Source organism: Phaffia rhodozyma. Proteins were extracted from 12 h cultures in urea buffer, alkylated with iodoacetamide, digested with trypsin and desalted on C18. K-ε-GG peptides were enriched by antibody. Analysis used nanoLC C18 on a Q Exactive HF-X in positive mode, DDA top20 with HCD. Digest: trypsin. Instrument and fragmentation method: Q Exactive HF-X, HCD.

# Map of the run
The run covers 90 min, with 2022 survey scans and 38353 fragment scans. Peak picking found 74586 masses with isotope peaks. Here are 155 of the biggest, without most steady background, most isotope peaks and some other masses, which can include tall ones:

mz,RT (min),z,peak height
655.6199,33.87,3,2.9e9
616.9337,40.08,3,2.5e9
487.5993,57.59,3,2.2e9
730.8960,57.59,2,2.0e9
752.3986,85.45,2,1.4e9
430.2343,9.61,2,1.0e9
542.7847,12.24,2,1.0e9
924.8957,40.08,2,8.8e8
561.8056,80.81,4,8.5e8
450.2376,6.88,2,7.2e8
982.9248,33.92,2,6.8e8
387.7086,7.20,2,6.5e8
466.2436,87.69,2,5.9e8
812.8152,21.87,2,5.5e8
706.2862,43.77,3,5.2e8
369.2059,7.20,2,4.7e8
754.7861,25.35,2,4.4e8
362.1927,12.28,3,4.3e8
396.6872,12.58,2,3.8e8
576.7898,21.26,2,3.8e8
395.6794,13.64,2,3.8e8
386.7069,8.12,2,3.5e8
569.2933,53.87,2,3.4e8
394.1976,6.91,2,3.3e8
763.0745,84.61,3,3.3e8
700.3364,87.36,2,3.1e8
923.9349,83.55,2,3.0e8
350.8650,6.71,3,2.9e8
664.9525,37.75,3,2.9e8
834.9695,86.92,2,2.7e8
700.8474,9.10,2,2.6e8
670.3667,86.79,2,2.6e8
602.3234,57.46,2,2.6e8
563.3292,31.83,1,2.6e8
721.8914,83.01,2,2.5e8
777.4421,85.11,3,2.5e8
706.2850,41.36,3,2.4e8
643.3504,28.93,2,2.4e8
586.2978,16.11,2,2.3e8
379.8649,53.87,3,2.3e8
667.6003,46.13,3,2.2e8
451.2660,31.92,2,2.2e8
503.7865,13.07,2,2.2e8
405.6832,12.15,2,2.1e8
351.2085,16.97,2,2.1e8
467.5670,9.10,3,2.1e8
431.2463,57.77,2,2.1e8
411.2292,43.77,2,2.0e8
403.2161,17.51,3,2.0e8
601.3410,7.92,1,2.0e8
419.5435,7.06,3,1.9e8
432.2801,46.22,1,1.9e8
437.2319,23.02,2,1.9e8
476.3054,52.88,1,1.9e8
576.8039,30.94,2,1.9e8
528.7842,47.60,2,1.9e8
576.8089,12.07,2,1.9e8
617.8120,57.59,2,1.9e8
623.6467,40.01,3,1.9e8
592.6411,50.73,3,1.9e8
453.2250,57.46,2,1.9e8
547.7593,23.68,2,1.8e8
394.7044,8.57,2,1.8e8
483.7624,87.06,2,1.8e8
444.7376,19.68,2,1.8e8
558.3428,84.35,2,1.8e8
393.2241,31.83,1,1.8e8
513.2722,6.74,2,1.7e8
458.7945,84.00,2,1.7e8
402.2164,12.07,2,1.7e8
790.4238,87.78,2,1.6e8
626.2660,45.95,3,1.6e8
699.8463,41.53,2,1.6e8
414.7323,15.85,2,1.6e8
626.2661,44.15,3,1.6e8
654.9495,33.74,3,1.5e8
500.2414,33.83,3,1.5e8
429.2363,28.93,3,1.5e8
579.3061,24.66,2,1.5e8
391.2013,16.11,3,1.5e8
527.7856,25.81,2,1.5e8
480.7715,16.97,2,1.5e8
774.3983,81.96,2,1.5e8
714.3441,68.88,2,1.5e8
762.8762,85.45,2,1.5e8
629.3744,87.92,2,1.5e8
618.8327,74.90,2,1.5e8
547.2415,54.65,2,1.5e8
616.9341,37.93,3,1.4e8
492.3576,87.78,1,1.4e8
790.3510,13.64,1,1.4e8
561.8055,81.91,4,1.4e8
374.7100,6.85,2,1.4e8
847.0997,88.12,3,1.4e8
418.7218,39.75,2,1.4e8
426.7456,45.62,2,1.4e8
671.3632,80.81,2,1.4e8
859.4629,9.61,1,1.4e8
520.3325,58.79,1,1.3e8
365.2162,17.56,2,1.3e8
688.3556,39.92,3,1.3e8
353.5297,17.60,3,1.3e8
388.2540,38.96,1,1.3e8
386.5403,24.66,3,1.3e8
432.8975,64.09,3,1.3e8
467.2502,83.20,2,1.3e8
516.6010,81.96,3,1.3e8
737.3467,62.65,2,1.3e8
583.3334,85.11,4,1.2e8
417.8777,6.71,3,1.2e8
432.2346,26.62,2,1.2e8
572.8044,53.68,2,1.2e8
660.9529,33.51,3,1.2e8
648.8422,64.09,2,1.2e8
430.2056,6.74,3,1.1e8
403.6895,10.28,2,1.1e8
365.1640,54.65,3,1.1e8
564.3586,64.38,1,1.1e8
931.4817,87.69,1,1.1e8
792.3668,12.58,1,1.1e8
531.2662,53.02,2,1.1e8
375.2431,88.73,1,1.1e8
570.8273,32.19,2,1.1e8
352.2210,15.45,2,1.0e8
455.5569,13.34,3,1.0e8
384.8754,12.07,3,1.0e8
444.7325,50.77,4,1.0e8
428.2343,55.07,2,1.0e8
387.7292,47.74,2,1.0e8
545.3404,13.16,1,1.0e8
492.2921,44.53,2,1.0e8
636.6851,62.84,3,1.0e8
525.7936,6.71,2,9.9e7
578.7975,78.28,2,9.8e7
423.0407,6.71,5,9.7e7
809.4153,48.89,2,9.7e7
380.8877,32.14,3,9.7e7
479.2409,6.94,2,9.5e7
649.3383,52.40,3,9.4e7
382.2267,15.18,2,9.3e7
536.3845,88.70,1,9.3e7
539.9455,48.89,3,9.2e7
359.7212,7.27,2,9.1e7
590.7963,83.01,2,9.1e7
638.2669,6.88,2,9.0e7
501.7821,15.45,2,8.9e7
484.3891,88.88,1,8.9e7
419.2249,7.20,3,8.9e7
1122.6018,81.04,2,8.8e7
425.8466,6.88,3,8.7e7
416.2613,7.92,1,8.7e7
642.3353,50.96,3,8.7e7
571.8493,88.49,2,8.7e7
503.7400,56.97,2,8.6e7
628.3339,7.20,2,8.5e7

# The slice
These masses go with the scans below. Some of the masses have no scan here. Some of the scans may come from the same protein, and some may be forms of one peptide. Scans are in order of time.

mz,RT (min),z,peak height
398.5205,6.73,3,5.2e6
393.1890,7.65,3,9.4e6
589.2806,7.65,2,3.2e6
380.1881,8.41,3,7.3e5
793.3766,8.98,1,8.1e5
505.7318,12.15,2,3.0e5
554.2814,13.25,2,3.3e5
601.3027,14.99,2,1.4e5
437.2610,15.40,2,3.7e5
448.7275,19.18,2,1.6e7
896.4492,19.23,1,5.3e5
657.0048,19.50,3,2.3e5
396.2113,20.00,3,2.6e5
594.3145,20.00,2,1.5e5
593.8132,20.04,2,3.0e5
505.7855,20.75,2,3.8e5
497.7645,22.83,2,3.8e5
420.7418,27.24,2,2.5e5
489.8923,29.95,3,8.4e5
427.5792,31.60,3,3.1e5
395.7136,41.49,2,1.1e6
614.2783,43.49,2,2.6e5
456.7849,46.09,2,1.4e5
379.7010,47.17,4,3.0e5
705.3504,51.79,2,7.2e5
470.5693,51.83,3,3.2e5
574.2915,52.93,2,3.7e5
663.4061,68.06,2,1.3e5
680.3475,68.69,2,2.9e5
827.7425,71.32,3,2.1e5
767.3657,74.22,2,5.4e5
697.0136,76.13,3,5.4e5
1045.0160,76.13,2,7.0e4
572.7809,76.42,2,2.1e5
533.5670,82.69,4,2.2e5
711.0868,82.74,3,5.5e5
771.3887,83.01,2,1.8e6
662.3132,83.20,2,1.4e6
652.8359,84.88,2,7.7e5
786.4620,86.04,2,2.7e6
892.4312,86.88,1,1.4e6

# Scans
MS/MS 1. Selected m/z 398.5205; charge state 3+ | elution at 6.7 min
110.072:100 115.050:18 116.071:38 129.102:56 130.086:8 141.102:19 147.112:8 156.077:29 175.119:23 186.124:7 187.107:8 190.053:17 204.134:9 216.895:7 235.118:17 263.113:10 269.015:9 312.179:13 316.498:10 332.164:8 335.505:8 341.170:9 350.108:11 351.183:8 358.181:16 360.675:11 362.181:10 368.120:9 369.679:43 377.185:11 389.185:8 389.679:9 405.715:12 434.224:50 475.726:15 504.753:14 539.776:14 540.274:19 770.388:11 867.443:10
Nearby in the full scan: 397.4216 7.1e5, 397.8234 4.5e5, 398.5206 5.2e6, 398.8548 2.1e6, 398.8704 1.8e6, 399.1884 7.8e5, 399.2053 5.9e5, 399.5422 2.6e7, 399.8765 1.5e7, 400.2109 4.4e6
Annotated peaks: 175.119 y1 | 312.179 y2 | 770.388 y5 | 867.443 y6 | 434.224 y6 2+ | 335.505 y7 3+ | 190.053 b1 | 377.185 y5-NH3 2+ | 263.113 b2-CH4SO | 110.072 immonium H
Peptide matches: {"[+42.0106]-M[+15.9949]HPSEK[+114.0429]HR": "99%"}
From: Tpt-domain-containing protein (A0A0F7SHI2, Phaffia rhodozyma)

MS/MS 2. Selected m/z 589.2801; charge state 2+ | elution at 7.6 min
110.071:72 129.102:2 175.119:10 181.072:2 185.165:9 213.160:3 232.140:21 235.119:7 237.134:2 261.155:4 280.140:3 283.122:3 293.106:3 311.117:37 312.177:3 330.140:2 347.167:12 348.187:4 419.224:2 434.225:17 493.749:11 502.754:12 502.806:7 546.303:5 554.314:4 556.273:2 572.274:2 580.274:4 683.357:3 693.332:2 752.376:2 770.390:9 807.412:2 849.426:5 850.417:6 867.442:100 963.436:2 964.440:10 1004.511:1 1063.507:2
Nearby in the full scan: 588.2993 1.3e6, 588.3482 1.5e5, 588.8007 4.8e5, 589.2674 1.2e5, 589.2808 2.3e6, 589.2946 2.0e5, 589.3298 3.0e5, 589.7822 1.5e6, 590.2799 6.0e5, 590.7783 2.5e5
Relative to scan 1, this peptide measures about 15.99 Da lighter. Shared peaks include scan 1's y1, y2, y5, y6 and y6 2+.
Annotated peaks: 175.119 y1 | 312.177 y2 | 554.314 y3 | 683.357 y4 | 770.390 y5 | 867.442 y6 | 434.225 y6 2+ | 502.754 y7 2+ | 311.117 b2 | 752.376 y5-H2O | 849.426 y6-H2O | 850.417 y6-NH3 | 493.749 y7-H2O 2+ | 293.106 b2-H2O | 283.122 a2 | 580.274 precursor-H2O 2+ | 235.119 internal HP | 556.273 internal PSEK[+114.0429] | 693.332 internal PSEK[+114.0429]H | 110.071 immonium H
Peptide matches: {"[+42.0106]-MHPSEK[+114.0429]HR": "99%"}
From: Tpt-domain-containing protein (A0A0F7SHI2, Phaffia rhodozyma)

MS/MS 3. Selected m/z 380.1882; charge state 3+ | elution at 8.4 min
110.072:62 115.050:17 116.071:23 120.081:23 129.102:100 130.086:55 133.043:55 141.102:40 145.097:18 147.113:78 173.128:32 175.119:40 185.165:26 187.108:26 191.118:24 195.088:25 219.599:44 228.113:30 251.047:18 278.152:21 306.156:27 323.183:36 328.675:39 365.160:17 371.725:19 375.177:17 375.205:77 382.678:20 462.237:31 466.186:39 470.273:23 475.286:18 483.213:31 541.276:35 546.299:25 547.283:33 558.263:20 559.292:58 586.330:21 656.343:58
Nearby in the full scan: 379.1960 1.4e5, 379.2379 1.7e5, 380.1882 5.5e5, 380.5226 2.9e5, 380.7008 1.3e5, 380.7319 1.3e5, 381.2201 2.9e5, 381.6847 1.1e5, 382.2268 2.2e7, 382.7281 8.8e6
Annotated peaks: 147.113 y1 | 278.152 y2 | 375.205 y3 | 462.237 y4 | 559.292 y5 | 656.343 y6 | 328.675 y6 2+ | 323.183 b3 | 483.213 b4 | 382.678 b7 2+ | 129.102 y1-H2O | 130.086 y1-NH3 | 541.276 y5-H2O | 306.156 b3-NH3 | 466.186 b4-NH3 | 195.088 internal GH | 110.072 immonium H | 133.043 immonium C(cam)
Peptide matches: {"KGHC[+57.0215]PPSPMK": "99%"}
From: Ribosomal protein S35, mitochondrial (A0A0F7SF63, Phaffia rhodozyma)

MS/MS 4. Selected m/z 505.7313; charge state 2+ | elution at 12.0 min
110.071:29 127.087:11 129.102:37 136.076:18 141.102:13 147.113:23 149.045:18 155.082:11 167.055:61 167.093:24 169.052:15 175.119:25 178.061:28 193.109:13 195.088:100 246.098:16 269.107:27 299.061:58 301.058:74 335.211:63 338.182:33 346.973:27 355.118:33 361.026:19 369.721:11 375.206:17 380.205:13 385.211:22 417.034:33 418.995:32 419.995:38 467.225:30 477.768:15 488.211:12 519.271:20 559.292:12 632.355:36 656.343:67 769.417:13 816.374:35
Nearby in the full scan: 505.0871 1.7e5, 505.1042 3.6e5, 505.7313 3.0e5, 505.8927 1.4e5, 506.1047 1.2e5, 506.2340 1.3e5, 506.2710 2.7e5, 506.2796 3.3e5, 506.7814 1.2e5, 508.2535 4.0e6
Relative to scan 3, this peptide measures about 128.09 Da lighter. Recurring here: scan 3's y1, y3, y5 and y6. Shifted by that mass: that scan's b3 to 195.088 (b2 here), b4 to 355.118 (b3 here).
Annotated peaks: 147.113 y1 | 375.206 y3 | 559.292 y5 | 656.343 y6 | 816.374 y7 | 195.088 b2 | 355.118 b3 | 129.102 y1-H2O | 167.093 a2 | 110.071 immonium H
Peptide matches: {"GHC[+57.0215]PPSPMK": "99%"}
From: Ribosomal protein S35, mitochondrial (A0A0F7SF63, Phaffia rhodozyma)

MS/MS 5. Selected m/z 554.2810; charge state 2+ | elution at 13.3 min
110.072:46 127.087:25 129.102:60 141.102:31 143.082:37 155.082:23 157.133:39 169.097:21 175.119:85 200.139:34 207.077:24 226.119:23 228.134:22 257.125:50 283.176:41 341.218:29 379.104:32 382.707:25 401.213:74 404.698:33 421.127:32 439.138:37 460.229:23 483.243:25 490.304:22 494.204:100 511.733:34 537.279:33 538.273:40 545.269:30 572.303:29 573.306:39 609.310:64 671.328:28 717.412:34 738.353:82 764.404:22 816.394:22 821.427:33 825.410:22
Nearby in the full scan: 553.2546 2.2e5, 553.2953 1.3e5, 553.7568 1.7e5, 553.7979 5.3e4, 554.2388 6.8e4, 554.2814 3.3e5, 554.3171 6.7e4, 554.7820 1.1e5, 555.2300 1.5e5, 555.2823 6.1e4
Annotated peaks: 175.119 y1 | 401.213 y3 | 538.273 y4 | 609.310 y5 | 738.353 y6 | 483.243 y8 2+ | 143.082 b2 | 257.125 b3 | 110.072 immonium H
Peptide matches: {"AANLEAHPER": "99%"}
From: Uncharacterized conserved protein (A0A0F7SVT6, Phaffia rhodozyma)

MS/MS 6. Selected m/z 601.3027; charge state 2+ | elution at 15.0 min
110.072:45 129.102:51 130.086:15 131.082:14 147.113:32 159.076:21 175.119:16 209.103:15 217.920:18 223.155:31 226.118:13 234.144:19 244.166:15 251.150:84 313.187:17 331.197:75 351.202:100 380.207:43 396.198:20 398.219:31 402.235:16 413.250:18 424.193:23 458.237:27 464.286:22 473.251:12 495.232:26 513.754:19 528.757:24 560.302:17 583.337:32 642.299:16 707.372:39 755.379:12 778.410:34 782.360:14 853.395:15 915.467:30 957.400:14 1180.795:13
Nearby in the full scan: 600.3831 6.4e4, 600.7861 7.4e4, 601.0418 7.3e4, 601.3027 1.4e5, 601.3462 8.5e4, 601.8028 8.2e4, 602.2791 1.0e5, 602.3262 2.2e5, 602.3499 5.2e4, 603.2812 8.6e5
Annotated peaks: 147.113 y1 | 234.144 y2 | 331.197 y3 | 402.235 y4 | 560.302 y6 | 707.372 y7 | 778.410 y8 | 915.467 y9 | 458.237 y9 2+ | 159.076 b2 | 424.193 b4 | 495.232 b5 | 642.299 b6 | 129.102 y1-H2O | 130.086 y1-NH3 | 313.187 y3-H2O | 513.754 y10-NH3 2+ | 782.360 b8-H2O | 853.395 b9-H2O | 131.082 a2 | 396.198 a4 | 209.103 internal HA | 110.072 immonium H
Peptide matches: {"SAQHAFGTAPSK": "99%"}
From: Cell wall integrity protein scw1 (A0A0F7SH25, Phaffia rhodozyma)

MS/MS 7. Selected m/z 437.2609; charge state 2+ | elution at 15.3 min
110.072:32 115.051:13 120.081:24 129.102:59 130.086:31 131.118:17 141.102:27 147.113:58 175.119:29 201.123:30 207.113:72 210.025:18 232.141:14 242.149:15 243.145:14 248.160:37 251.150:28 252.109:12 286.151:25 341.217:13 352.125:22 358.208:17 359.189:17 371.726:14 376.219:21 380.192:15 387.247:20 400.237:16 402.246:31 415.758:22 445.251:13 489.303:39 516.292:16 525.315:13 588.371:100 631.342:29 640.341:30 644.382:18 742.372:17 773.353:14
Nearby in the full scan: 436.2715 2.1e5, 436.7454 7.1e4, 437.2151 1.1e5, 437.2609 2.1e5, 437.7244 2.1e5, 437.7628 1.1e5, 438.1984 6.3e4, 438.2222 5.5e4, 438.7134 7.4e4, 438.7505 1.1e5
Annotated peaks: 147.113 y1 | 489.303 y5 | 588.371 y6 | 286.151 b2 | 129.102 y1-H2O | 130.086 y1-NH3 | 242.149 internal GAI
Peptide matches: {"ERVTGAIK": "45%"}
From: Ribosomal protein S35, mitochondrial (A0A0F7SF63, Phaffia rhodozyma), if the peptide is right

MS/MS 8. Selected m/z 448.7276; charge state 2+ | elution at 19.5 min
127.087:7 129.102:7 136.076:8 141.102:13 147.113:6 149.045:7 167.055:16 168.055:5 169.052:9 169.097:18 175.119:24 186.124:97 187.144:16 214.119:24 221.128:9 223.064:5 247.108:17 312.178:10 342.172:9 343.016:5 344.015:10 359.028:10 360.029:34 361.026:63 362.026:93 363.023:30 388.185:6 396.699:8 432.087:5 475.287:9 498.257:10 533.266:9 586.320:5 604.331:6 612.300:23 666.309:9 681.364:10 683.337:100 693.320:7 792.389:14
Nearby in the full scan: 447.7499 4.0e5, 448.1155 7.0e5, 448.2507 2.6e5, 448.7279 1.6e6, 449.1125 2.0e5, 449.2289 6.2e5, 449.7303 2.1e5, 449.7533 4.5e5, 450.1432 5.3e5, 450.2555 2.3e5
Annotated peaks: 175.119 y1 | 312.178 y2 | 498.257 y3 | 612.300 y4 | 683.337 y5 | 342.172 y5 2+ | 214.119 b2 | 666.309 y5-NH3 | 186.124 a2
Peptide matches: {"NVANWHR": "99%"}
From: GTP-binding nuclear protein (A0A0F7SF27, Phaffia rhodozyma)

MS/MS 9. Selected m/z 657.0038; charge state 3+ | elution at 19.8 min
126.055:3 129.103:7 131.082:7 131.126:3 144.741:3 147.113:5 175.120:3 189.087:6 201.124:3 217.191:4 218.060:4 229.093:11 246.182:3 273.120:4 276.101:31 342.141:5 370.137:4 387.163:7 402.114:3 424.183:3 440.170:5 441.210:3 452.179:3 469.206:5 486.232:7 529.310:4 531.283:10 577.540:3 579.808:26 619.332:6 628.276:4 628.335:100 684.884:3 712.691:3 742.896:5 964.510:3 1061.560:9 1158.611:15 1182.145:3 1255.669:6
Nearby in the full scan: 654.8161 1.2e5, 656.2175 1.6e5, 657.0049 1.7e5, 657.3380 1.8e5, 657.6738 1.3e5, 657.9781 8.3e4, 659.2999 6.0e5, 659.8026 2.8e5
Annotated peaks: 147.113 y1 | 964.510 y8 | 1061.560 y9 | 531.283 y9 2+ | 1158.611 y10 | 579.808 y10 2+ | 1255.669 y11 | 628.335 y11 2+ | 684.884 y12 2+ | 273.120 b3 | 387.163 b4 | 486.232 b5 | 129.103 y1-H2O | 619.332 y11-H2O 2+ | 370.137 b4-NH3 | 469.206 b5-NH3 | 131.082 a2 | 229.093 internal NN
Peptide matches: {"SANNVDLPPPSGSSEK[+114.0429]KK": "60%", "SANNVDLPPPSGSSEKK[+114.0429]K": "35%"}
From: Tpt-domain-containing protein (A0A0F7SHI2, Phaffia rhodozyma)

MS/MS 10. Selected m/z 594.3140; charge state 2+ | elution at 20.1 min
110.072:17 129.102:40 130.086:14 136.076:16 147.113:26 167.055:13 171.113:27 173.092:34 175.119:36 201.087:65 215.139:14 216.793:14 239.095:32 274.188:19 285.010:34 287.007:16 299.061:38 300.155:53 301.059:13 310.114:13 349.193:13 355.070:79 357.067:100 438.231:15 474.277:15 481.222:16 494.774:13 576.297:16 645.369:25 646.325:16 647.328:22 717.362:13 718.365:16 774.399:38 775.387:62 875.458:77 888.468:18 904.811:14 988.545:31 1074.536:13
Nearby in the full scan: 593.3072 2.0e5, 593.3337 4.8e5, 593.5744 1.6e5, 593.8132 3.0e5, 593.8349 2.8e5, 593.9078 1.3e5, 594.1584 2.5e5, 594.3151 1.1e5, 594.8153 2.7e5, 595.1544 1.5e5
Annotated peaks: 175.119 y1 | 474.277 y3 | 646.325 y5 | 717.362 y6 | 171.113 b2 | 300.155 b3 | 647.328 y5 13C | 718.365 y6 13C
Peptide matches: {"IGELGAGDGK[+114.0429]R with an M+1 precursor": "99%"}
From: Serine-threonine kinase receptor-associated protein (A0A0F7STB8, Phaffia rhodozyma)

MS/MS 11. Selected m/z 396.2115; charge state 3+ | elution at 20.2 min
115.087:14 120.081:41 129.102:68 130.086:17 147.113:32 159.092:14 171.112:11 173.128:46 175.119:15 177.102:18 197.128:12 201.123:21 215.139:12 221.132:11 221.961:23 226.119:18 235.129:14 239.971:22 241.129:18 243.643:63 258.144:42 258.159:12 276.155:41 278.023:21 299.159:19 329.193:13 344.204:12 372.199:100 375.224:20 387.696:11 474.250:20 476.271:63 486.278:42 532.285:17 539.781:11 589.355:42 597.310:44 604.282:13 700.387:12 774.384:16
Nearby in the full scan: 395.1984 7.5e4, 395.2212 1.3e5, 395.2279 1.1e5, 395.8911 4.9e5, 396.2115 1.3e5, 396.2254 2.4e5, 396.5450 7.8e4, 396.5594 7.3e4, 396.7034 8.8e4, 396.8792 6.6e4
Annotated peaks: 175.119 y1 | 774.384 y7 | 387.696 y7 2+ | 171.112 b2
Peptide matches: {"IGELGAGDGK[+114.0429]R": "90%"}
From: Serine-threonine kinase receptor-associated protein (A0A0F7STB8, Phaffia rhodozyma)

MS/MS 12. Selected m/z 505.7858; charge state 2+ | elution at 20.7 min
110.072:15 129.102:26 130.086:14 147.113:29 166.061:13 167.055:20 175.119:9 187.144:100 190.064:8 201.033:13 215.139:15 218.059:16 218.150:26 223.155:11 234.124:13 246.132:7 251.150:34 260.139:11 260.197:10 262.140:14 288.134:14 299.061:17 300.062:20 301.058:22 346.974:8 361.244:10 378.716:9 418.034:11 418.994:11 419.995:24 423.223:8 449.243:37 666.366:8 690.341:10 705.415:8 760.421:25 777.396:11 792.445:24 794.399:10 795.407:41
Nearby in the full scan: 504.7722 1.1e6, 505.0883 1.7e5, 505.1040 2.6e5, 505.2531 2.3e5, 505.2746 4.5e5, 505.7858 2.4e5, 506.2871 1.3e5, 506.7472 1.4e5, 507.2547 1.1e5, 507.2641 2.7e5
Annotated peaks: nothing assigned
Peptide matches: unknown

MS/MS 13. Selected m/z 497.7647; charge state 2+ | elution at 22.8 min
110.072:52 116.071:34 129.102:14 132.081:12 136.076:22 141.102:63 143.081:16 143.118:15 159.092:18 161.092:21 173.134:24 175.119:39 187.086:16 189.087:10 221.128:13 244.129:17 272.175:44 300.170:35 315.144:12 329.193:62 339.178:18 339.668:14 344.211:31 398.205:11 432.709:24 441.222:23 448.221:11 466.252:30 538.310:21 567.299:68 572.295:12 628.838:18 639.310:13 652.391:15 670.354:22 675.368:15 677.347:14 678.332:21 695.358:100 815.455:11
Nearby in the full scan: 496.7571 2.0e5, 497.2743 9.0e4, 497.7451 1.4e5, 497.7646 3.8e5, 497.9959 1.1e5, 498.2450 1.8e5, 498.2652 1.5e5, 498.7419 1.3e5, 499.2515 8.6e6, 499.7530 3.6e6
Annotated peaks: 175.119 y1 | 329.193 y3 | 466.252 y4 | 567.299 y5 | 695.358 y6 | 441.222 y7 2+ | 300.170 b2 | 677.347 y6-H2O | 678.332 y6-NH3 | 339.178 y6-H2O 2+ | 339.668 y6-NH3 2+ | 432.709 y7-NH3 2+ | 272.175 a2 | 315.144 internal WQ | 110.072 immonium H | 159.092 immonium W
Peptide matches: {"LWQTHPGR": "99%"}
From: Serine-threonine kinase receptor-associated protein (A0A0F7STB8, Phaffia rhodozyma)

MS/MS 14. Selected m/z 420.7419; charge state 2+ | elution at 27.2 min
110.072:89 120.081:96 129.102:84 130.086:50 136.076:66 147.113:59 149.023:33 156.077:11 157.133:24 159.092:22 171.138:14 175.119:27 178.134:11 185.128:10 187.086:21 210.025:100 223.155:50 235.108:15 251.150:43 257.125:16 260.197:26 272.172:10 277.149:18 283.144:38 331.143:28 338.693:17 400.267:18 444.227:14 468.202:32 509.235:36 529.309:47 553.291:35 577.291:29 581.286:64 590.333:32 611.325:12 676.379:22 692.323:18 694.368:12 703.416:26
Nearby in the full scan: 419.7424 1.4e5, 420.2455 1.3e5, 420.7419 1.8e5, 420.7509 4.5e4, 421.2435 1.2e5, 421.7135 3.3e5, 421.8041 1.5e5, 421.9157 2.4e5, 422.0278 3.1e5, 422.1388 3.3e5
Annotated peaks: 147.113 y1 | 260.197 y2 | 590.333 y5 | 703.416 y6 | 251.150 b2 | 468.202 b4 | 581.286 b5 | 694.368 b6 | 129.102 y1-H2O | 130.086 y1-NH3 | 223.155 a2 | 553.291 a5 | 331.143 internal IC[+57.0215]G | 444.227 internal IC[+57.0215]GI | 110.072 immonium H
Peptide matches: {"HIC[+57.0215]GILK": "99%"}
From: Serine-threonine kinase receptor-associated protein (A0A0F7STB8, Phaffia rhodozyma)

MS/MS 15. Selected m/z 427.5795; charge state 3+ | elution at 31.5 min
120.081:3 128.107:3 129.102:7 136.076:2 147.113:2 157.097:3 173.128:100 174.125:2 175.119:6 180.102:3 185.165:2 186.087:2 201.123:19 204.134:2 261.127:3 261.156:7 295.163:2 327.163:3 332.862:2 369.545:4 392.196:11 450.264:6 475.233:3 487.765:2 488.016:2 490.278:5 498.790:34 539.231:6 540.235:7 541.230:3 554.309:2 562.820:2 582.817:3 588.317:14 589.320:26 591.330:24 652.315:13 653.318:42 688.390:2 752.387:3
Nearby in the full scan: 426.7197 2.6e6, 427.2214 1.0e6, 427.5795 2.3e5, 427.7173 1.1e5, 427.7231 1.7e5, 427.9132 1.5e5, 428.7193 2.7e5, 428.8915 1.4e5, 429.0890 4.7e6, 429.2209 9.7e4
Annotated peaks: 175.119 y1 | 450.264 y7 2+ | 498.790 y8 2+ | 332.862 y8 3+ | 562.820 y9 2+ | 591.330 y10 2+ | 157.097 b2 | 490.278 y8-NH3 2+ | 554.309 y9-NH3 2+ | 582.817 y10-NH3 2+ | 129.102 a2 | 120.081 immonium F
Peptide matches: {"VGQPPQRPFVR": "85%"}
From: Ribosomal protein S35, mitochondrial (A0A0F7SF63, Phaffia rhodozyma)
Further peaks fit a co-eluting peptide: TVLM[+15.9949]MGGK, charge 2, m/z 426.72; its peaks: 147.113 y1 | 201.123 b2 | 204.134 y2 | 261.156 y3 | 392.196 y4 | 539.231 y5 | 652.315 y6

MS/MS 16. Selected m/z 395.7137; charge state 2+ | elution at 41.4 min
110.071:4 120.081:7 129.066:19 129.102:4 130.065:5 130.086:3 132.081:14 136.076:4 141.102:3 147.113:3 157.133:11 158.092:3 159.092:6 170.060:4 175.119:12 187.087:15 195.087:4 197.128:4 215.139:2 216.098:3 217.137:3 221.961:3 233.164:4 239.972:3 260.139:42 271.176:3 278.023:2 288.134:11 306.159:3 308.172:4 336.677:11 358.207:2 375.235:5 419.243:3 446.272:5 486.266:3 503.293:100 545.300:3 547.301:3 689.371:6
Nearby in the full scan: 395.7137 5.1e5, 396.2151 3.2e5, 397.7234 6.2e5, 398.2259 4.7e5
Annotated peaks: 175.119 y1 | 375.235 y3 | 446.272 y4 | 503.293 y5 | 689.371 y6 | 288.134 b2 | 158.092 y1-NH3 | 271.176 y2-NH3 | 358.207 y3-NH3 | 486.266 y5-NH3 | 336.677 y6-NH3 2+ | 260.139 a2 | 129.066 internal GA | 216.098 internal GAS | 159.092 immonium W
Peptide matches: {"TWGASLR": "99%"}
From: Predicted methyltransferase (A0A0F7SSV3, Phaffia rhodozyma)

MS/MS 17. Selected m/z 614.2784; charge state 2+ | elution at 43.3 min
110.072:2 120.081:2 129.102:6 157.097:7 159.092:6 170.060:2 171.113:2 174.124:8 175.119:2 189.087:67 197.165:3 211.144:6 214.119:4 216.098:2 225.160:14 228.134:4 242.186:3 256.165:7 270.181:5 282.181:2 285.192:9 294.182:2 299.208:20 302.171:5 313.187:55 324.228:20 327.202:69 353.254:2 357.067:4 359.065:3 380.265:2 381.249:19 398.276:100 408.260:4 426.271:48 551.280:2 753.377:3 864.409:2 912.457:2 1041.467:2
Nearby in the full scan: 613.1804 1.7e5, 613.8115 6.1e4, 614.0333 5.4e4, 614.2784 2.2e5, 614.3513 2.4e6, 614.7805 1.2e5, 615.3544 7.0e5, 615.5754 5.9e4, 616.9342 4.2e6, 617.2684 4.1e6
Annotated peaks: 294.182 y2 | 551.280 y5 | 753.377 y7 | 1041.467 y9 | 129.102 y1-H2O | 864.409 y8-NH3 | 120.081 immonium F | 159.092 immonium W
Peptide matches: {"WC[+57.0215]QTTGAEFK": "90%"}
From: Ribosomal protein S35, mitochondrial (A0A0F7SF63, Phaffia rhodozyma)

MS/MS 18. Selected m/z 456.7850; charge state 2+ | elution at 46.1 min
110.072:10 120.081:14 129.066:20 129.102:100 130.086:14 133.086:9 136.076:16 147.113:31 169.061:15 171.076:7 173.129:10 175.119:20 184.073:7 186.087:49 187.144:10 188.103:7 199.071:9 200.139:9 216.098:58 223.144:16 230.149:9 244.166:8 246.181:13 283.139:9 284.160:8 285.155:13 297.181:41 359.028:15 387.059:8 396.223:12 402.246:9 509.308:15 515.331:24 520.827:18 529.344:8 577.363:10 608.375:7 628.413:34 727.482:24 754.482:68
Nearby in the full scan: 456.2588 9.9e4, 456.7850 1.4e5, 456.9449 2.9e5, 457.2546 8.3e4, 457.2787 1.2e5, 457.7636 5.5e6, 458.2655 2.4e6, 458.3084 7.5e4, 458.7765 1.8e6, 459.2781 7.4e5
Annotated peaks: 175.119 y1 | 402.246 y3 | 515.331 y4 | 628.413 y5 | 727.482 y6 | 186.087 b2 | 285.155 b3 | 169.061 b2-NH3
Peptide matches: {"GQVIILNR": "99%"}
From: RNA helicase (A0A0F7SEY7, Phaffia rhodozyma)

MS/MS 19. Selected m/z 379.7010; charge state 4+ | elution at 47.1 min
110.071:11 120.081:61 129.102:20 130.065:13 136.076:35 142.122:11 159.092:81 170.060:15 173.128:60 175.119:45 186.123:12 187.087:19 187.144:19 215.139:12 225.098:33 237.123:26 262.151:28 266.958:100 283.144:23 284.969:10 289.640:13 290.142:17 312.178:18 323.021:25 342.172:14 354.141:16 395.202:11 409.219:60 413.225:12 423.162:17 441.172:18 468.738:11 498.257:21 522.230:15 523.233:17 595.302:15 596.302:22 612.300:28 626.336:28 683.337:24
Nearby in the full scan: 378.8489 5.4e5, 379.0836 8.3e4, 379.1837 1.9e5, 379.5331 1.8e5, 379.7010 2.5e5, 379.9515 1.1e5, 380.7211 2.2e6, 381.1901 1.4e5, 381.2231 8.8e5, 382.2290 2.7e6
Compared with scan 8, the neutral mass is about 619.33 Da heavier. The peaks in common include that scan's y1, y2, y3, y4, y5 and y5 2+.
Annotated peaks: 175.119 y1 | 312.178 y2 | 498.257 y3 | 612.300 y4 | 683.337 y5 | 342.172 y5 2+ | 215.139 b2 | 187.144 a2 | 110.071 immonium H | 136.076 immonium Y | 159.092 immonium W
Peptide matches: {"ITYK[+114.0429]NVANWHR": "99%"}
From: GTP-binding nuclear protein (A0A0F7SF27, Phaffia rhodozyma)

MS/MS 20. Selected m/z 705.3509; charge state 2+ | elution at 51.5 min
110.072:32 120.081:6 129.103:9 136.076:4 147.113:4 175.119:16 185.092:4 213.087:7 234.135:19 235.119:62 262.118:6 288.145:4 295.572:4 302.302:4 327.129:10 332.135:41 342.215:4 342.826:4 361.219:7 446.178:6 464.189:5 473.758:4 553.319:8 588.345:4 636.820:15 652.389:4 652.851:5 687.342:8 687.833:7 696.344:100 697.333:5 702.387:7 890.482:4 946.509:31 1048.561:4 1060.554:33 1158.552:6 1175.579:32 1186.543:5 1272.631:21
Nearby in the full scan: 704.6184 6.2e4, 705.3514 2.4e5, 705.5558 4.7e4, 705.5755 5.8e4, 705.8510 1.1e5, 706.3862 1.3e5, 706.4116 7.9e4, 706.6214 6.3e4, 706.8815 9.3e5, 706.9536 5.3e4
Annotated peaks: 175.119 y1 | 361.219 y3 | 588.345 y5 | 702.387 y6 | 946.509 y8 | 473.758 y8 2+ | 1060.554 y9 | 1175.579 y10 | 1272.631 y11 | 636.820 y11 2+ | 235.119 b2 | 464.189 b4 | 1158.552 y10-NH3 | 332.135 b3-H2O | 446.178 b4-H2O | 696.344 precursor-H2O 2+ | 185.092 internal PD-CO | 213.087 internal PD | 262.118 internal FN | 327.129 internal PDN | 110.072 immonium H | 120.081 immonium F
Peptide matches: {"HPDNPFNQVSVR": "99%"}
From: Uncharacterized conserved protein (A0A0F7SVT6, Phaffia rhodozyma)

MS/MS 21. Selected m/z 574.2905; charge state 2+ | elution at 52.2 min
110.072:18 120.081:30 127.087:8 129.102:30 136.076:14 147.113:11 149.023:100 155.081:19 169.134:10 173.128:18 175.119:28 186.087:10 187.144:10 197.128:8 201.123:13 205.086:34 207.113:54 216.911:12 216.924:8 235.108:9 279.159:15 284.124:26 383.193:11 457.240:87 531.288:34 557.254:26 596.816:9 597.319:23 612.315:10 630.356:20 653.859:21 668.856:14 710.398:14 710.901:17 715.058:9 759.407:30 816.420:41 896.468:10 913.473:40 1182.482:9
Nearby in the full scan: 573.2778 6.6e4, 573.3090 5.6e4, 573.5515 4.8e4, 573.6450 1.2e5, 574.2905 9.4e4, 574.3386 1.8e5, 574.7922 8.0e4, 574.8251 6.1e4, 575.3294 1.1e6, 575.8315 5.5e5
Annotated peaks: 175.119 y1 | 531.288 y5 | 630.356 y6 | 816.420 y8 | 913.473 y9 | 457.240 y9 2+ | 235.108 b2 | 207.113 a2 | 127.087 internal PG-CO | 155.081 internal PG | 284.124 internal PGE | 383.193 internal PGEV | 120.081 immonium F
Peptide matches: {"SFPGEVGAVER": "95%"}
From: Ribosomal protein S35, mitochondrial (A0A0F7SF63, Phaffia rhodozyma)

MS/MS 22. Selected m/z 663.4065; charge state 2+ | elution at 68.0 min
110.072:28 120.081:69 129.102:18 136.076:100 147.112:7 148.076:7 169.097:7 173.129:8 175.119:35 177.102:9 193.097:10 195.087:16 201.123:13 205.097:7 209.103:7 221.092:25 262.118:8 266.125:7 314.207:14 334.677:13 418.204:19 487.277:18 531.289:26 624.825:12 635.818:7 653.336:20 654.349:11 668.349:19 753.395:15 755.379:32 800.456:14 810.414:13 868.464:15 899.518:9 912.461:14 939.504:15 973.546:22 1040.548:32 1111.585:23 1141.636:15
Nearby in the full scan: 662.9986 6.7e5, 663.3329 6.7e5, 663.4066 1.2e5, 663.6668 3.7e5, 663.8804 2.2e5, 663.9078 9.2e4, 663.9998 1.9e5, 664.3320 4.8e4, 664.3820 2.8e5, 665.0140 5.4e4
Annotated peaks: 147.112 y1 | 800.456 y7 | 899.518 y8 | 201.123 b2 | 314.207 b3 | 129.102 y1-H2O | 173.129 a2
Peptide matches: {"SLLIVPDKEALK": "90%"}
From: RNA helicase (A0A0F7SEY7, Phaffia rhodozyma)
Further peaks fit a co-eluting peptide: YGFNSLGHATALSHIQDR, charge 3, m/z 663.00; its peaks: 175.119 y1 | 221.092 b2 | 418.204 y3 | 531.289 y4 | 668.349 y5 | 755.379 y6 | 868.464 y7 | 939.504 y8 | 1040.548 y9 | 1111.585 y10

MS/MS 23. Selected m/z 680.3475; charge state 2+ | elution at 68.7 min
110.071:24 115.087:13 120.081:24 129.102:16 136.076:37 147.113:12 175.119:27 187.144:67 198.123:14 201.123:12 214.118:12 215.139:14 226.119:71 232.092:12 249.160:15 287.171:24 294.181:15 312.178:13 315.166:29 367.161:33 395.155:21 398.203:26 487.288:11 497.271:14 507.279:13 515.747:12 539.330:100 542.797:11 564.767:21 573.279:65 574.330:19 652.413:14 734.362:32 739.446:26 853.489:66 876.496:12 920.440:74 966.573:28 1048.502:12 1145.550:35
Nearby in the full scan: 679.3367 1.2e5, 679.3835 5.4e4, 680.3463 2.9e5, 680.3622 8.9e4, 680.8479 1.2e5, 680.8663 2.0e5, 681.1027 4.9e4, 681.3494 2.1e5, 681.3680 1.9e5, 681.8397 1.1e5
Annotated peaks: 175.119 y1 | 574.330 y5 | 734.362 y6 | 920.440 y7 | 1048.502 y8 | 1145.550 y9 | 573.279 y9 2+ | 215.139 b2 | 515.747 y8-H2O 2+ | 564.767 y9-NH3 2+ | 294.181 b3-H2O | 187.144 a2
Peptide matches: {"TIPQWC[+57.0215]ATINR": "99%"}
From: Initiator tRNA phosphoribosyl-transferase (A0A0F7SUK7, Phaffia rhodozyma)
Further peaks fit a co-eluting peptide: SSGYINSLPPAVR, charge 2, m/z 680.86; its peaks: 232.092 b3 | 395.155 b4 | 539.330 y5 | 652.413 y6 | 739.446 y7 | 853.489 y8 | 966.573 y9

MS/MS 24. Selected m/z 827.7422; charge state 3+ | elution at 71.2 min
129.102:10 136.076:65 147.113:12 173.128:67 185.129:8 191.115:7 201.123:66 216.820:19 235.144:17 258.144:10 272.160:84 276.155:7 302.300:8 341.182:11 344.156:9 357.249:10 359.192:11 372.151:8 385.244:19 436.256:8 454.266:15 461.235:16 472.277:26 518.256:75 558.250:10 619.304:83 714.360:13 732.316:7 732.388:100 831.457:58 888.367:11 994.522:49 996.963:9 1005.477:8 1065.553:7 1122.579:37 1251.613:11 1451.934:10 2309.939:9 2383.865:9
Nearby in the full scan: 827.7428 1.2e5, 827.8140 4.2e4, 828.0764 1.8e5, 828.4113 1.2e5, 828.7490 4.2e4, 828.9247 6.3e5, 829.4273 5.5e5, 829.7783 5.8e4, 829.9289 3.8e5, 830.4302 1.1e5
Annotated peaks: 147.113 y1 | 276.155 y2 | 461.235 y4 | 518.256 y5 | 619.304 y6 | 732.388 y7 | 831.457 y8 | 994.522 y9 | 1065.553 y10 | 1122.579 y11 | 1251.613 y12 | 1005.477 y20 2+ | 201.123 b2 | 272.160 b3 | 385.244 b4 | 472.277 b5 | 129.102 y1-H2O | 258.144 y2-H2O | 996.963 y20-NH3 2+ | 454.266 b5-H2O | 173.128 a2 | 357.249 a4 | 185.129 internal AL | 344.156 internal TGGQ | 372.151 internal NEGA | 558.250 internal PSTSAN | 136.076 immonium Y
Peptide matches: {"TVALSPSTSANSNEGAYVLTGGQEK": "99%"}
From: Serine-threonine kinase receptor-associated protein (A0A0F7STB8, Phaffia rhodozyma)

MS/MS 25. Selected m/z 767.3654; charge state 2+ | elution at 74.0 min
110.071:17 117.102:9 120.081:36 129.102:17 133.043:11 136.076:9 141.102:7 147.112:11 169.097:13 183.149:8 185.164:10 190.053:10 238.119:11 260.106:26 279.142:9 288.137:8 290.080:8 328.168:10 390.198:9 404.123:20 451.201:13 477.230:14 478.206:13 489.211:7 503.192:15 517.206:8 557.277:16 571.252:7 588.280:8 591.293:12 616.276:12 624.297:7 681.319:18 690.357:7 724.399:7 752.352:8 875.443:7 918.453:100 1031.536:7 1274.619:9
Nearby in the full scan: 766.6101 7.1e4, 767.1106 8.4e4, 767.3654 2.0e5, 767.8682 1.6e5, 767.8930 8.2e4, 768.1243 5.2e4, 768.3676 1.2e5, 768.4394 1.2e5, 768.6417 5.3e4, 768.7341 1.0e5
Annotated peaks: 147.112 y1 | 478.206 y4 | 591.293 y5 | 690.357 y6 | 918.453 y8 | 1031.536 y9 | 1274.619 y11 | 260.106 b2 | 503.192 b4 | 616.276 b5 | 129.102 y1-H2O | 588.280 a5 | 328.168 internal PMV | 404.123 internal C[+57.0215]EN | 517.206 internal C[+57.0215]ENI | 133.043 immonium C(cam)
Peptide matches: {"VC[+57.0215]ENIPMVLC[+57.0215]GNK": "99%"}
From: GTP-binding nuclear protein (A0A0F7SF27, Phaffia rhodozyma)

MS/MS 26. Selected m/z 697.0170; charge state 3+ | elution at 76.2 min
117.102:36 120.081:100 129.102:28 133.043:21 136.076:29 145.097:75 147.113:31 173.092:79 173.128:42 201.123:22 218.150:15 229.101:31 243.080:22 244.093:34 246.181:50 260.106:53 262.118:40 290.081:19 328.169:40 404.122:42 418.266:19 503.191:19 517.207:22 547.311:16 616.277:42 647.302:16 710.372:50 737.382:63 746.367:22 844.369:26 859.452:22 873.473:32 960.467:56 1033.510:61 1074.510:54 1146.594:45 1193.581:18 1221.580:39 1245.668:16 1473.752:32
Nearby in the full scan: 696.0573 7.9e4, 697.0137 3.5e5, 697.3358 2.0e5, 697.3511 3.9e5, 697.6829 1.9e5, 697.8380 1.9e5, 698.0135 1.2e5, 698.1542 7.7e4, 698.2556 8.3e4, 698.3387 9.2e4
Compared with scan 25, this peptide measures about 555.31 Da heavier. Recurring here: scan 25's b2, b4, b5 and y1. Shifted by that mass: scan 25's y4 to 1033.510 (y8 here), y5 to 1146.594 (y9 here), y6 to 1245.668 (y10 here), y8 to 1473.752 (y12 here).
Annotated peaks: 147.113 y1 | 246.181 y2 | 873.473 y7 | 1033.510 y8 | 1146.594 y9 | 1245.668 y10 | 1473.752 y12 | 737.382 y12 2+ | 260.106 b2 | 503.191 b4 | 616.277 b5 | 844.369 b7 | 129.102 y1-H2O | 328.169 internal PMV | 404.122 internal C[+57.0215]EN | 517.207 internal C[+57.0215]ENI | 133.043 immonium C(cam)
Peptide matches: {"VC[+57.0215]ENIPMVLC[+57.0215]GNK[+114.0429]VDVK": "90%"}
From: GTP-binding nuclear protein (A0A0F7SF27, Phaffia rhodozyma)
Further peaks fit a co-eluting peptide: TAFNSYYESLAK, charge 2, m/z 697.33; its peaks: 173.092 b2 | 218.150 y2 | 418.266 y4 | 547.311 y5 | 710.372 y6 | 960.467 y8 | 1074.510 y9 | 1221.580 y10

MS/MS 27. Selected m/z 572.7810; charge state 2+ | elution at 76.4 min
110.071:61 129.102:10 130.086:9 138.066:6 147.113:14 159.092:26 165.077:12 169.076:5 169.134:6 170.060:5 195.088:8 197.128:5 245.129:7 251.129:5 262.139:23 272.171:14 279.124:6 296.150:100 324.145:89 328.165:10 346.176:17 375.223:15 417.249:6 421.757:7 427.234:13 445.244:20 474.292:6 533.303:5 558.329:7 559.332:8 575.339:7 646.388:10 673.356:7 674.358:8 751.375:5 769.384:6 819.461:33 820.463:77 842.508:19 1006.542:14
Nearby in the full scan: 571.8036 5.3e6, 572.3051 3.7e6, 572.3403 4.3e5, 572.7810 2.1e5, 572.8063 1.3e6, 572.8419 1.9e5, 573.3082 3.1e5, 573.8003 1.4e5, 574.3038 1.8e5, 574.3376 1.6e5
Annotated peaks: 272.171 y2 | 159.092 immonium W
Peptide matches: {"WWISGAGDPR": "35%"}
From: Acyl-dehydrogenase nm domain-like protein (A0A0F7SH53, Phaffia rhodozyma), if the peptide is right
Further peaks fit a co-eluting peptide: HWPFTVIDK, charge 2, m/z 571.80; its peaks: 147.113 y1 | 262.139 y2 | 324.145 b2 | 375.223 y3 | 474.292 y4 | 575.339 y5 | 819.461 y7

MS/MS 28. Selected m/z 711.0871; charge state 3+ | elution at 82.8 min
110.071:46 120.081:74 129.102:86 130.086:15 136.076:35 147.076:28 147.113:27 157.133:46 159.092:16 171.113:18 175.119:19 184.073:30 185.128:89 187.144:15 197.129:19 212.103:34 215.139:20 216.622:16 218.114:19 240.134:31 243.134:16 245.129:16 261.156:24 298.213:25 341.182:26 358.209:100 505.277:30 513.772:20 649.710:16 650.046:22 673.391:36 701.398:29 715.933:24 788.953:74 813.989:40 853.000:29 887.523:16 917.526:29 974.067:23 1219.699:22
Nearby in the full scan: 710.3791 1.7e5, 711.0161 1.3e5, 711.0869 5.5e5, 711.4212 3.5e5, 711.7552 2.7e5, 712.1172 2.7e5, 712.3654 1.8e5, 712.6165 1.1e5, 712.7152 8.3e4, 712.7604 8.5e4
Annotated peaks: 147.113 y1 | 261.156 y2 | 358.209 y3 | 505.277 y4 | 701.398 y6 | 788.953 y14 2+ | 853.000 y15 2+ | 917.526 y16 2+ | 974.067 y17 2+ | 649.710 y17 3+ | 673.391 y18 3+ | 185.128 b2 | 298.213 b3 | 715.933 b13 2+ | 813.989 b15 2+ | 887.523 b16 2+ | 129.102 y1-H2O | 130.086 y1-NH3 | 341.182 y3-NH3 | 157.133 a2 | 197.129 internal PV | 212.103 internal PN | 215.139 internal LE-CO | 243.134 internal LE | 245.129 internal FP | 120.081 immonium F | 650.046 y17 3+ 13C
Peptide matches: {"IALEKPLRPPPAFPVFPNK": "99%"}
From: Ribosomal protein S35, mitochondrial (A0A0F7SF63, Phaffia rhodozyma)

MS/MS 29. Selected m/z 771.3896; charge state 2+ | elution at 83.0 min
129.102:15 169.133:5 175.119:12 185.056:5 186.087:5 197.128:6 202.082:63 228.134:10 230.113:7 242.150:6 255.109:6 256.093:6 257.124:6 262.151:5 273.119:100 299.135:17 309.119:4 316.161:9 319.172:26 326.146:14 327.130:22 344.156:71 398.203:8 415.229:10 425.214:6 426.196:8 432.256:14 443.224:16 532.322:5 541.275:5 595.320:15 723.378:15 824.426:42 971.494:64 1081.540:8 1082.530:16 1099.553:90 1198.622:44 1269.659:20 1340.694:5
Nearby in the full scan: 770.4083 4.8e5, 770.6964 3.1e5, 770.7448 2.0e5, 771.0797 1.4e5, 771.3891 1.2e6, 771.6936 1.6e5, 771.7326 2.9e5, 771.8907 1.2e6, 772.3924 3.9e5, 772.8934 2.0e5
Annotated peaks: 175.119 y1 | 262.151 y2 | 319.172 y3 | 432.256 y4 | 595.320 y5 | 723.378 y6 | 824.426 y7 | 971.494 y8 | 1099.553 y9 | 1198.622 y10 | 1269.659 y11 | 1340.694 y12 | 202.082 b2 | 273.119 b3 | 344.156 b4 | 443.224 b5 | 415.229 y4-NH3 | 1081.540 y9-H2O | 1082.530 y9-NH3 | 541.275 y9-H2O 2+ | 185.056 b2-NH3 | 255.109 b3-H2O | 256.093 b3-NH3 | 326.146 b4-H2O | 327.130 b4-NH3 | 425.214 b5-H2O | 426.196 b5-NH3 | 316.161 a4 | 186.087 internal NA | 228.134 internal VQ | 230.113 internal TQ | 242.150 internal AAV | 257.124 internal NAA
Peptide matches: {"SNAAVQFTQYLGSR": "99%"}
From: Ribosomal protein S35, mitochondrial (A0A0F7SF63, Phaffia rhodozyma)

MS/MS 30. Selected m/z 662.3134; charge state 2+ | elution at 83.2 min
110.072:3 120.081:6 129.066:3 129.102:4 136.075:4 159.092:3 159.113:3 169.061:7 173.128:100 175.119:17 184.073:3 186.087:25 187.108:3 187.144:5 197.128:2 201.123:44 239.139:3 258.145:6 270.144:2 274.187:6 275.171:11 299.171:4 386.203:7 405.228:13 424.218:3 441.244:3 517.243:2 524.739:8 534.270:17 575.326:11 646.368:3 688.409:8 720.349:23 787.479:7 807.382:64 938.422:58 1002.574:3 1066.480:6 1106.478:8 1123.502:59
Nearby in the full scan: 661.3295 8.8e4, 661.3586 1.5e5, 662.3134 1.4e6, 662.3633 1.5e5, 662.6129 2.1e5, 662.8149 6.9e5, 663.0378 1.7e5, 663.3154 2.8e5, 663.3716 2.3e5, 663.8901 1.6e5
Annotated peaks: 175.119 y1 | 274.187 y2 | 405.228 y3 | 534.270 y4 | 720.349 y5 | 807.382 y6 | 938.422 y7 | 1066.480 y8 | 1123.502 y9 | 201.123 b2 | 258.145 b3 | 386.203 b4 | 517.243 b5 | 524.739 y8-H2O 2+ | 1106.478 y9-NH3 | 173.128 a2 | 186.087 internal GQ | 299.171 internal LGQ | 159.092 immonium W
Peptide matches: {"SLGQMSWEMVR": "99%"}
From: Ribosomal protein S35, mitochondrial (A0A0F7SF63, Phaffia rhodozyma)

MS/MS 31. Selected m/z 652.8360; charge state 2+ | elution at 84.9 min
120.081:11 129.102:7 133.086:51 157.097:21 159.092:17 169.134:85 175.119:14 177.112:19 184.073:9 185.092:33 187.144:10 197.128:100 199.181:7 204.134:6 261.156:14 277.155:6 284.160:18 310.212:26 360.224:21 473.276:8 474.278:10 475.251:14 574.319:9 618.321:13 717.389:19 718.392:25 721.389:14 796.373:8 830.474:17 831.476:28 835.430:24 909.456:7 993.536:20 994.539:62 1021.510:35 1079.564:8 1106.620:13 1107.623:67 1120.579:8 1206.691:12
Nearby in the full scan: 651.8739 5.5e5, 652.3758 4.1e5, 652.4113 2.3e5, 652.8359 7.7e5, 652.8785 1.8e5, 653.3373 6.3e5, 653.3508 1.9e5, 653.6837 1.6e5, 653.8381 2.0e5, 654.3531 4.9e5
Annotated peaks: 204.134 y2 | 261.156 y3 | 360.224 y4 | 475.251 y5 | 574.319 y6 | 721.389 y7 | 835.430 y8 | 1021.510 y9 | 1120.579 y10 | 185.092 b2 | 284.160 b3 | 129.102 y1-H2O | 157.097 a2 | 120.081 immonium F | 159.092 immonium W
Peptide matches: {"SPVWNFVDVGGK": "99%"}
From: Ribosomal protein S35, mitochondrial (A0A0F7SF63, Phaffia rhodozyma)

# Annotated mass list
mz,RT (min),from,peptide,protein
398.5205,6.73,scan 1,[+42.0106]-M[+15.9949]HPSEK[+114.0429]HR,Tpt-domain-containing protein (A0A0F7SHI2)
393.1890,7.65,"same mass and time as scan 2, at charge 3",[+42.0106]-MHPSEK[+114.0429]HR,Tpt-domain-containing protein (A0A0F7SHI2)
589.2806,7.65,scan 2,[+42.0106]-MHPSEK[+114.0429]HR,Tpt-domain-containing protein (A0A0F7SHI2)
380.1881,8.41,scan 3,KGHC[+57.0215]PPSPMK,"Ribosomal protein S35, mitochondrial (A0A0F7SF63)"
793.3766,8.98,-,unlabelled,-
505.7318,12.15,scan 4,GHC[+57.0215]PPSPMK,"Ribosomal protein S35, mitochondrial (A0A0F7SF63)"
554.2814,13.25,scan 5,AANLEAHPER,Uncharacterized conserved protein (A0A0F7SVT6)
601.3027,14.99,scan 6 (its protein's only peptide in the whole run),SAQHAFGTAPSK,Cell wall integrity protein scw1 (A0A0F7SH25) (rests on one peptide)
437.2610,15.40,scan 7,ERVTGAIK (only a guess),"Ribosomal protein S35, mitochondrial (A0A0F7SF63), if the peptide is right"
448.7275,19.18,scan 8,NVANWHR,GTP-binding nuclear protein (A0A0F7SF27)
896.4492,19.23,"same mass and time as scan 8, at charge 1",NVANWHR,GTP-binding nuclear protein (A0A0F7SF27)
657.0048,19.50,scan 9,SANNVDLPPPSGSSEK[+114.0429]KK (site uncertain),Tpt-domain-containing protein (A0A0F7SHI2)
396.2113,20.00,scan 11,IGELGAGDGK[+114.0429]R,Serine-threonine kinase receptor-associated protein (A0A0F7STB8)
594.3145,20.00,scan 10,IGELGAGDGK[+114.0429]R with an M+1 precursor,Serine-threonine kinase receptor-associated protein (A0A0F7STB8)
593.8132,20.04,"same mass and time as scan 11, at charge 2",IGELGAGDGK[+114.0429]R,Serine-threonine kinase receptor-associated protein (A0A0F7STB8)
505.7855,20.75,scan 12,unlabelled,-
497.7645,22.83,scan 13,LWQTHPGR,Serine-threonine kinase receptor-associated protein (A0A0F7STB8)
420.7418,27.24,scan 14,HIC[+57.0215]GILK,Serine-threonine kinase receptor-associated protein (A0A0F7STB8)
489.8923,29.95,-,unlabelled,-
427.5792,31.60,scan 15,VGQPPQRPFVR,"Ribosomal protein S35, mitochondrial (A0A0F7SF63)"
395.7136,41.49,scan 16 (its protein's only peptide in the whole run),TWGASLR,Predicted methyltransferase (A0A0F7SSV3) (rests on one peptide)
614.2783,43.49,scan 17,WC[+57.0215]QTTGAEFK,"Ribosomal protein S35, mitochondrial (A0A0F7SF63)"
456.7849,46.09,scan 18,GQVIILNR,RNA helicase (A0A0F7SEY7)
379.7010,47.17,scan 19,ITYK[+114.0429]NVANWHR,GTP-binding nuclear protein (A0A0F7SF27)
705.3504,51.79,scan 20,HPDNPFNQVSVR,Uncharacterized conserved protein (A0A0F7SVT6)
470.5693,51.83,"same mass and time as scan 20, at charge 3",HPDNPFNQVSVR,Uncharacterized conserved protein (A0A0F7SVT6)
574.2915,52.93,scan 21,SFPGEVGAVER,"Ribosomal protein S35, mitochondrial (A0A0F7SF63)"
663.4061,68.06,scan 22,SLLIVPDKEALK,RNA helicase (A0A0F7SEY7)
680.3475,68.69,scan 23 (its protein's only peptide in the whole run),TIPQWC[+57.0215]ATINR,Initiator tRNA phosphoribosyl-transferase (A0A0F7SUK7) (rests on one peptide)
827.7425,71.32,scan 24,TVALSPSTSANSNEGAYVLTGGQEK,Serine-threonine kinase receptor-associated protein (A0A0F7STB8)
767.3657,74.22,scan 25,VC[+57.0215]ENIPMVLC[+57.0215]GNK,GTP-binding nuclear protein (A0A0F7SF27)
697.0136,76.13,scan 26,VC[+57.0215]ENIPMVLC[+57.0215]GNK[+114.0429]VDVK,GTP-binding nuclear protein (A0A0F7SF27)
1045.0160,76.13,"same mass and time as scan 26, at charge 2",VC[+57.0215]ENIPMVLC[+57.0215]GNK[+114.0429]VDVK,GTP-binding nuclear protein (A0A0F7SF27)
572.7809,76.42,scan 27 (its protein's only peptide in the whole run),WWISGAGDPR (only a guess),"Acyl-dehydrogenase nm domain-like protein (A0A0F7SH53), if the peptide is right (rests on one peptide)"
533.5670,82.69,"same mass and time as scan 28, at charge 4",IALEKPLRPPPAFPVFPNK,"Ribosomal protein S35, mitochondrial (A0A0F7SF63)"
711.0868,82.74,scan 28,IALEKPLRPPPAFPVFPNK,"Ribosomal protein S35, mitochondrial (A0A0F7SF63)"
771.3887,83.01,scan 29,SNAAVQFTQYLGSR,"Ribosomal protein S35, mitochondrial (A0A0F7SF63)"
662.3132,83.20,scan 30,SLGQMSWEMVR,"Ribosomal protein S35, mitochondrial (A0A0F7SF63)"
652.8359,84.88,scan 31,SPVWNFVDVGGK,"Ribosomal protein S35, mitochondrial (A0A0F7SF63)"
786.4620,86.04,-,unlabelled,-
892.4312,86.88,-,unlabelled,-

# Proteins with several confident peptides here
- Scans 1, 2 and 9: 2 peptides of Tpt-domain-containing protein (A0A0F7SHI2, Phaffia rhodozyma). These scans cover residues 1-8 and 16-33 of its 328 residues.
- Scans 3, 4, 15, 17, 21, 28, 29, 30 and 31: 9 peptides of Ribosomal protein S35, mitochondrial (A0A0F7SF63, Phaffia rhodozyma). These scans cover residues 111-120, 162-172, 203-213, 236-249, 282-292, 302-320, 328-339 and 352-361 of its 474 residues. Scan 7 may belong here too.
- Scans 5 and 20: 2 peptides of Uncharacterized conserved protein (A0A0F7SVT6, Phaffia rhodozyma). These scans cover residues 152-161 and 201-212 of its 237 residues.
- Scans 8, 19, 25 and 26: 4 peptides of GTP-binding nuclear protein (A0A0F7SF27, Phaffia rhodozyma). These scans cover residues 94-104 and 109-125 of its 215 residues.
- Scans 10, 11, 13, 14 and 24: 4 peptides of Serine-threonine kinase receptor-associated protein (A0A0F7STB8, Phaffia rhodozyma). These scans cover residues 108-132, 316-323 and 1072-1089 of its 1097 residues.
- Scans 18 and 22: 2 peptides of RNA helicase (A0A0F7SEY7, Phaffia rhodozyma). These scans cover residues 519-530 and 669-676 of its 750 residues.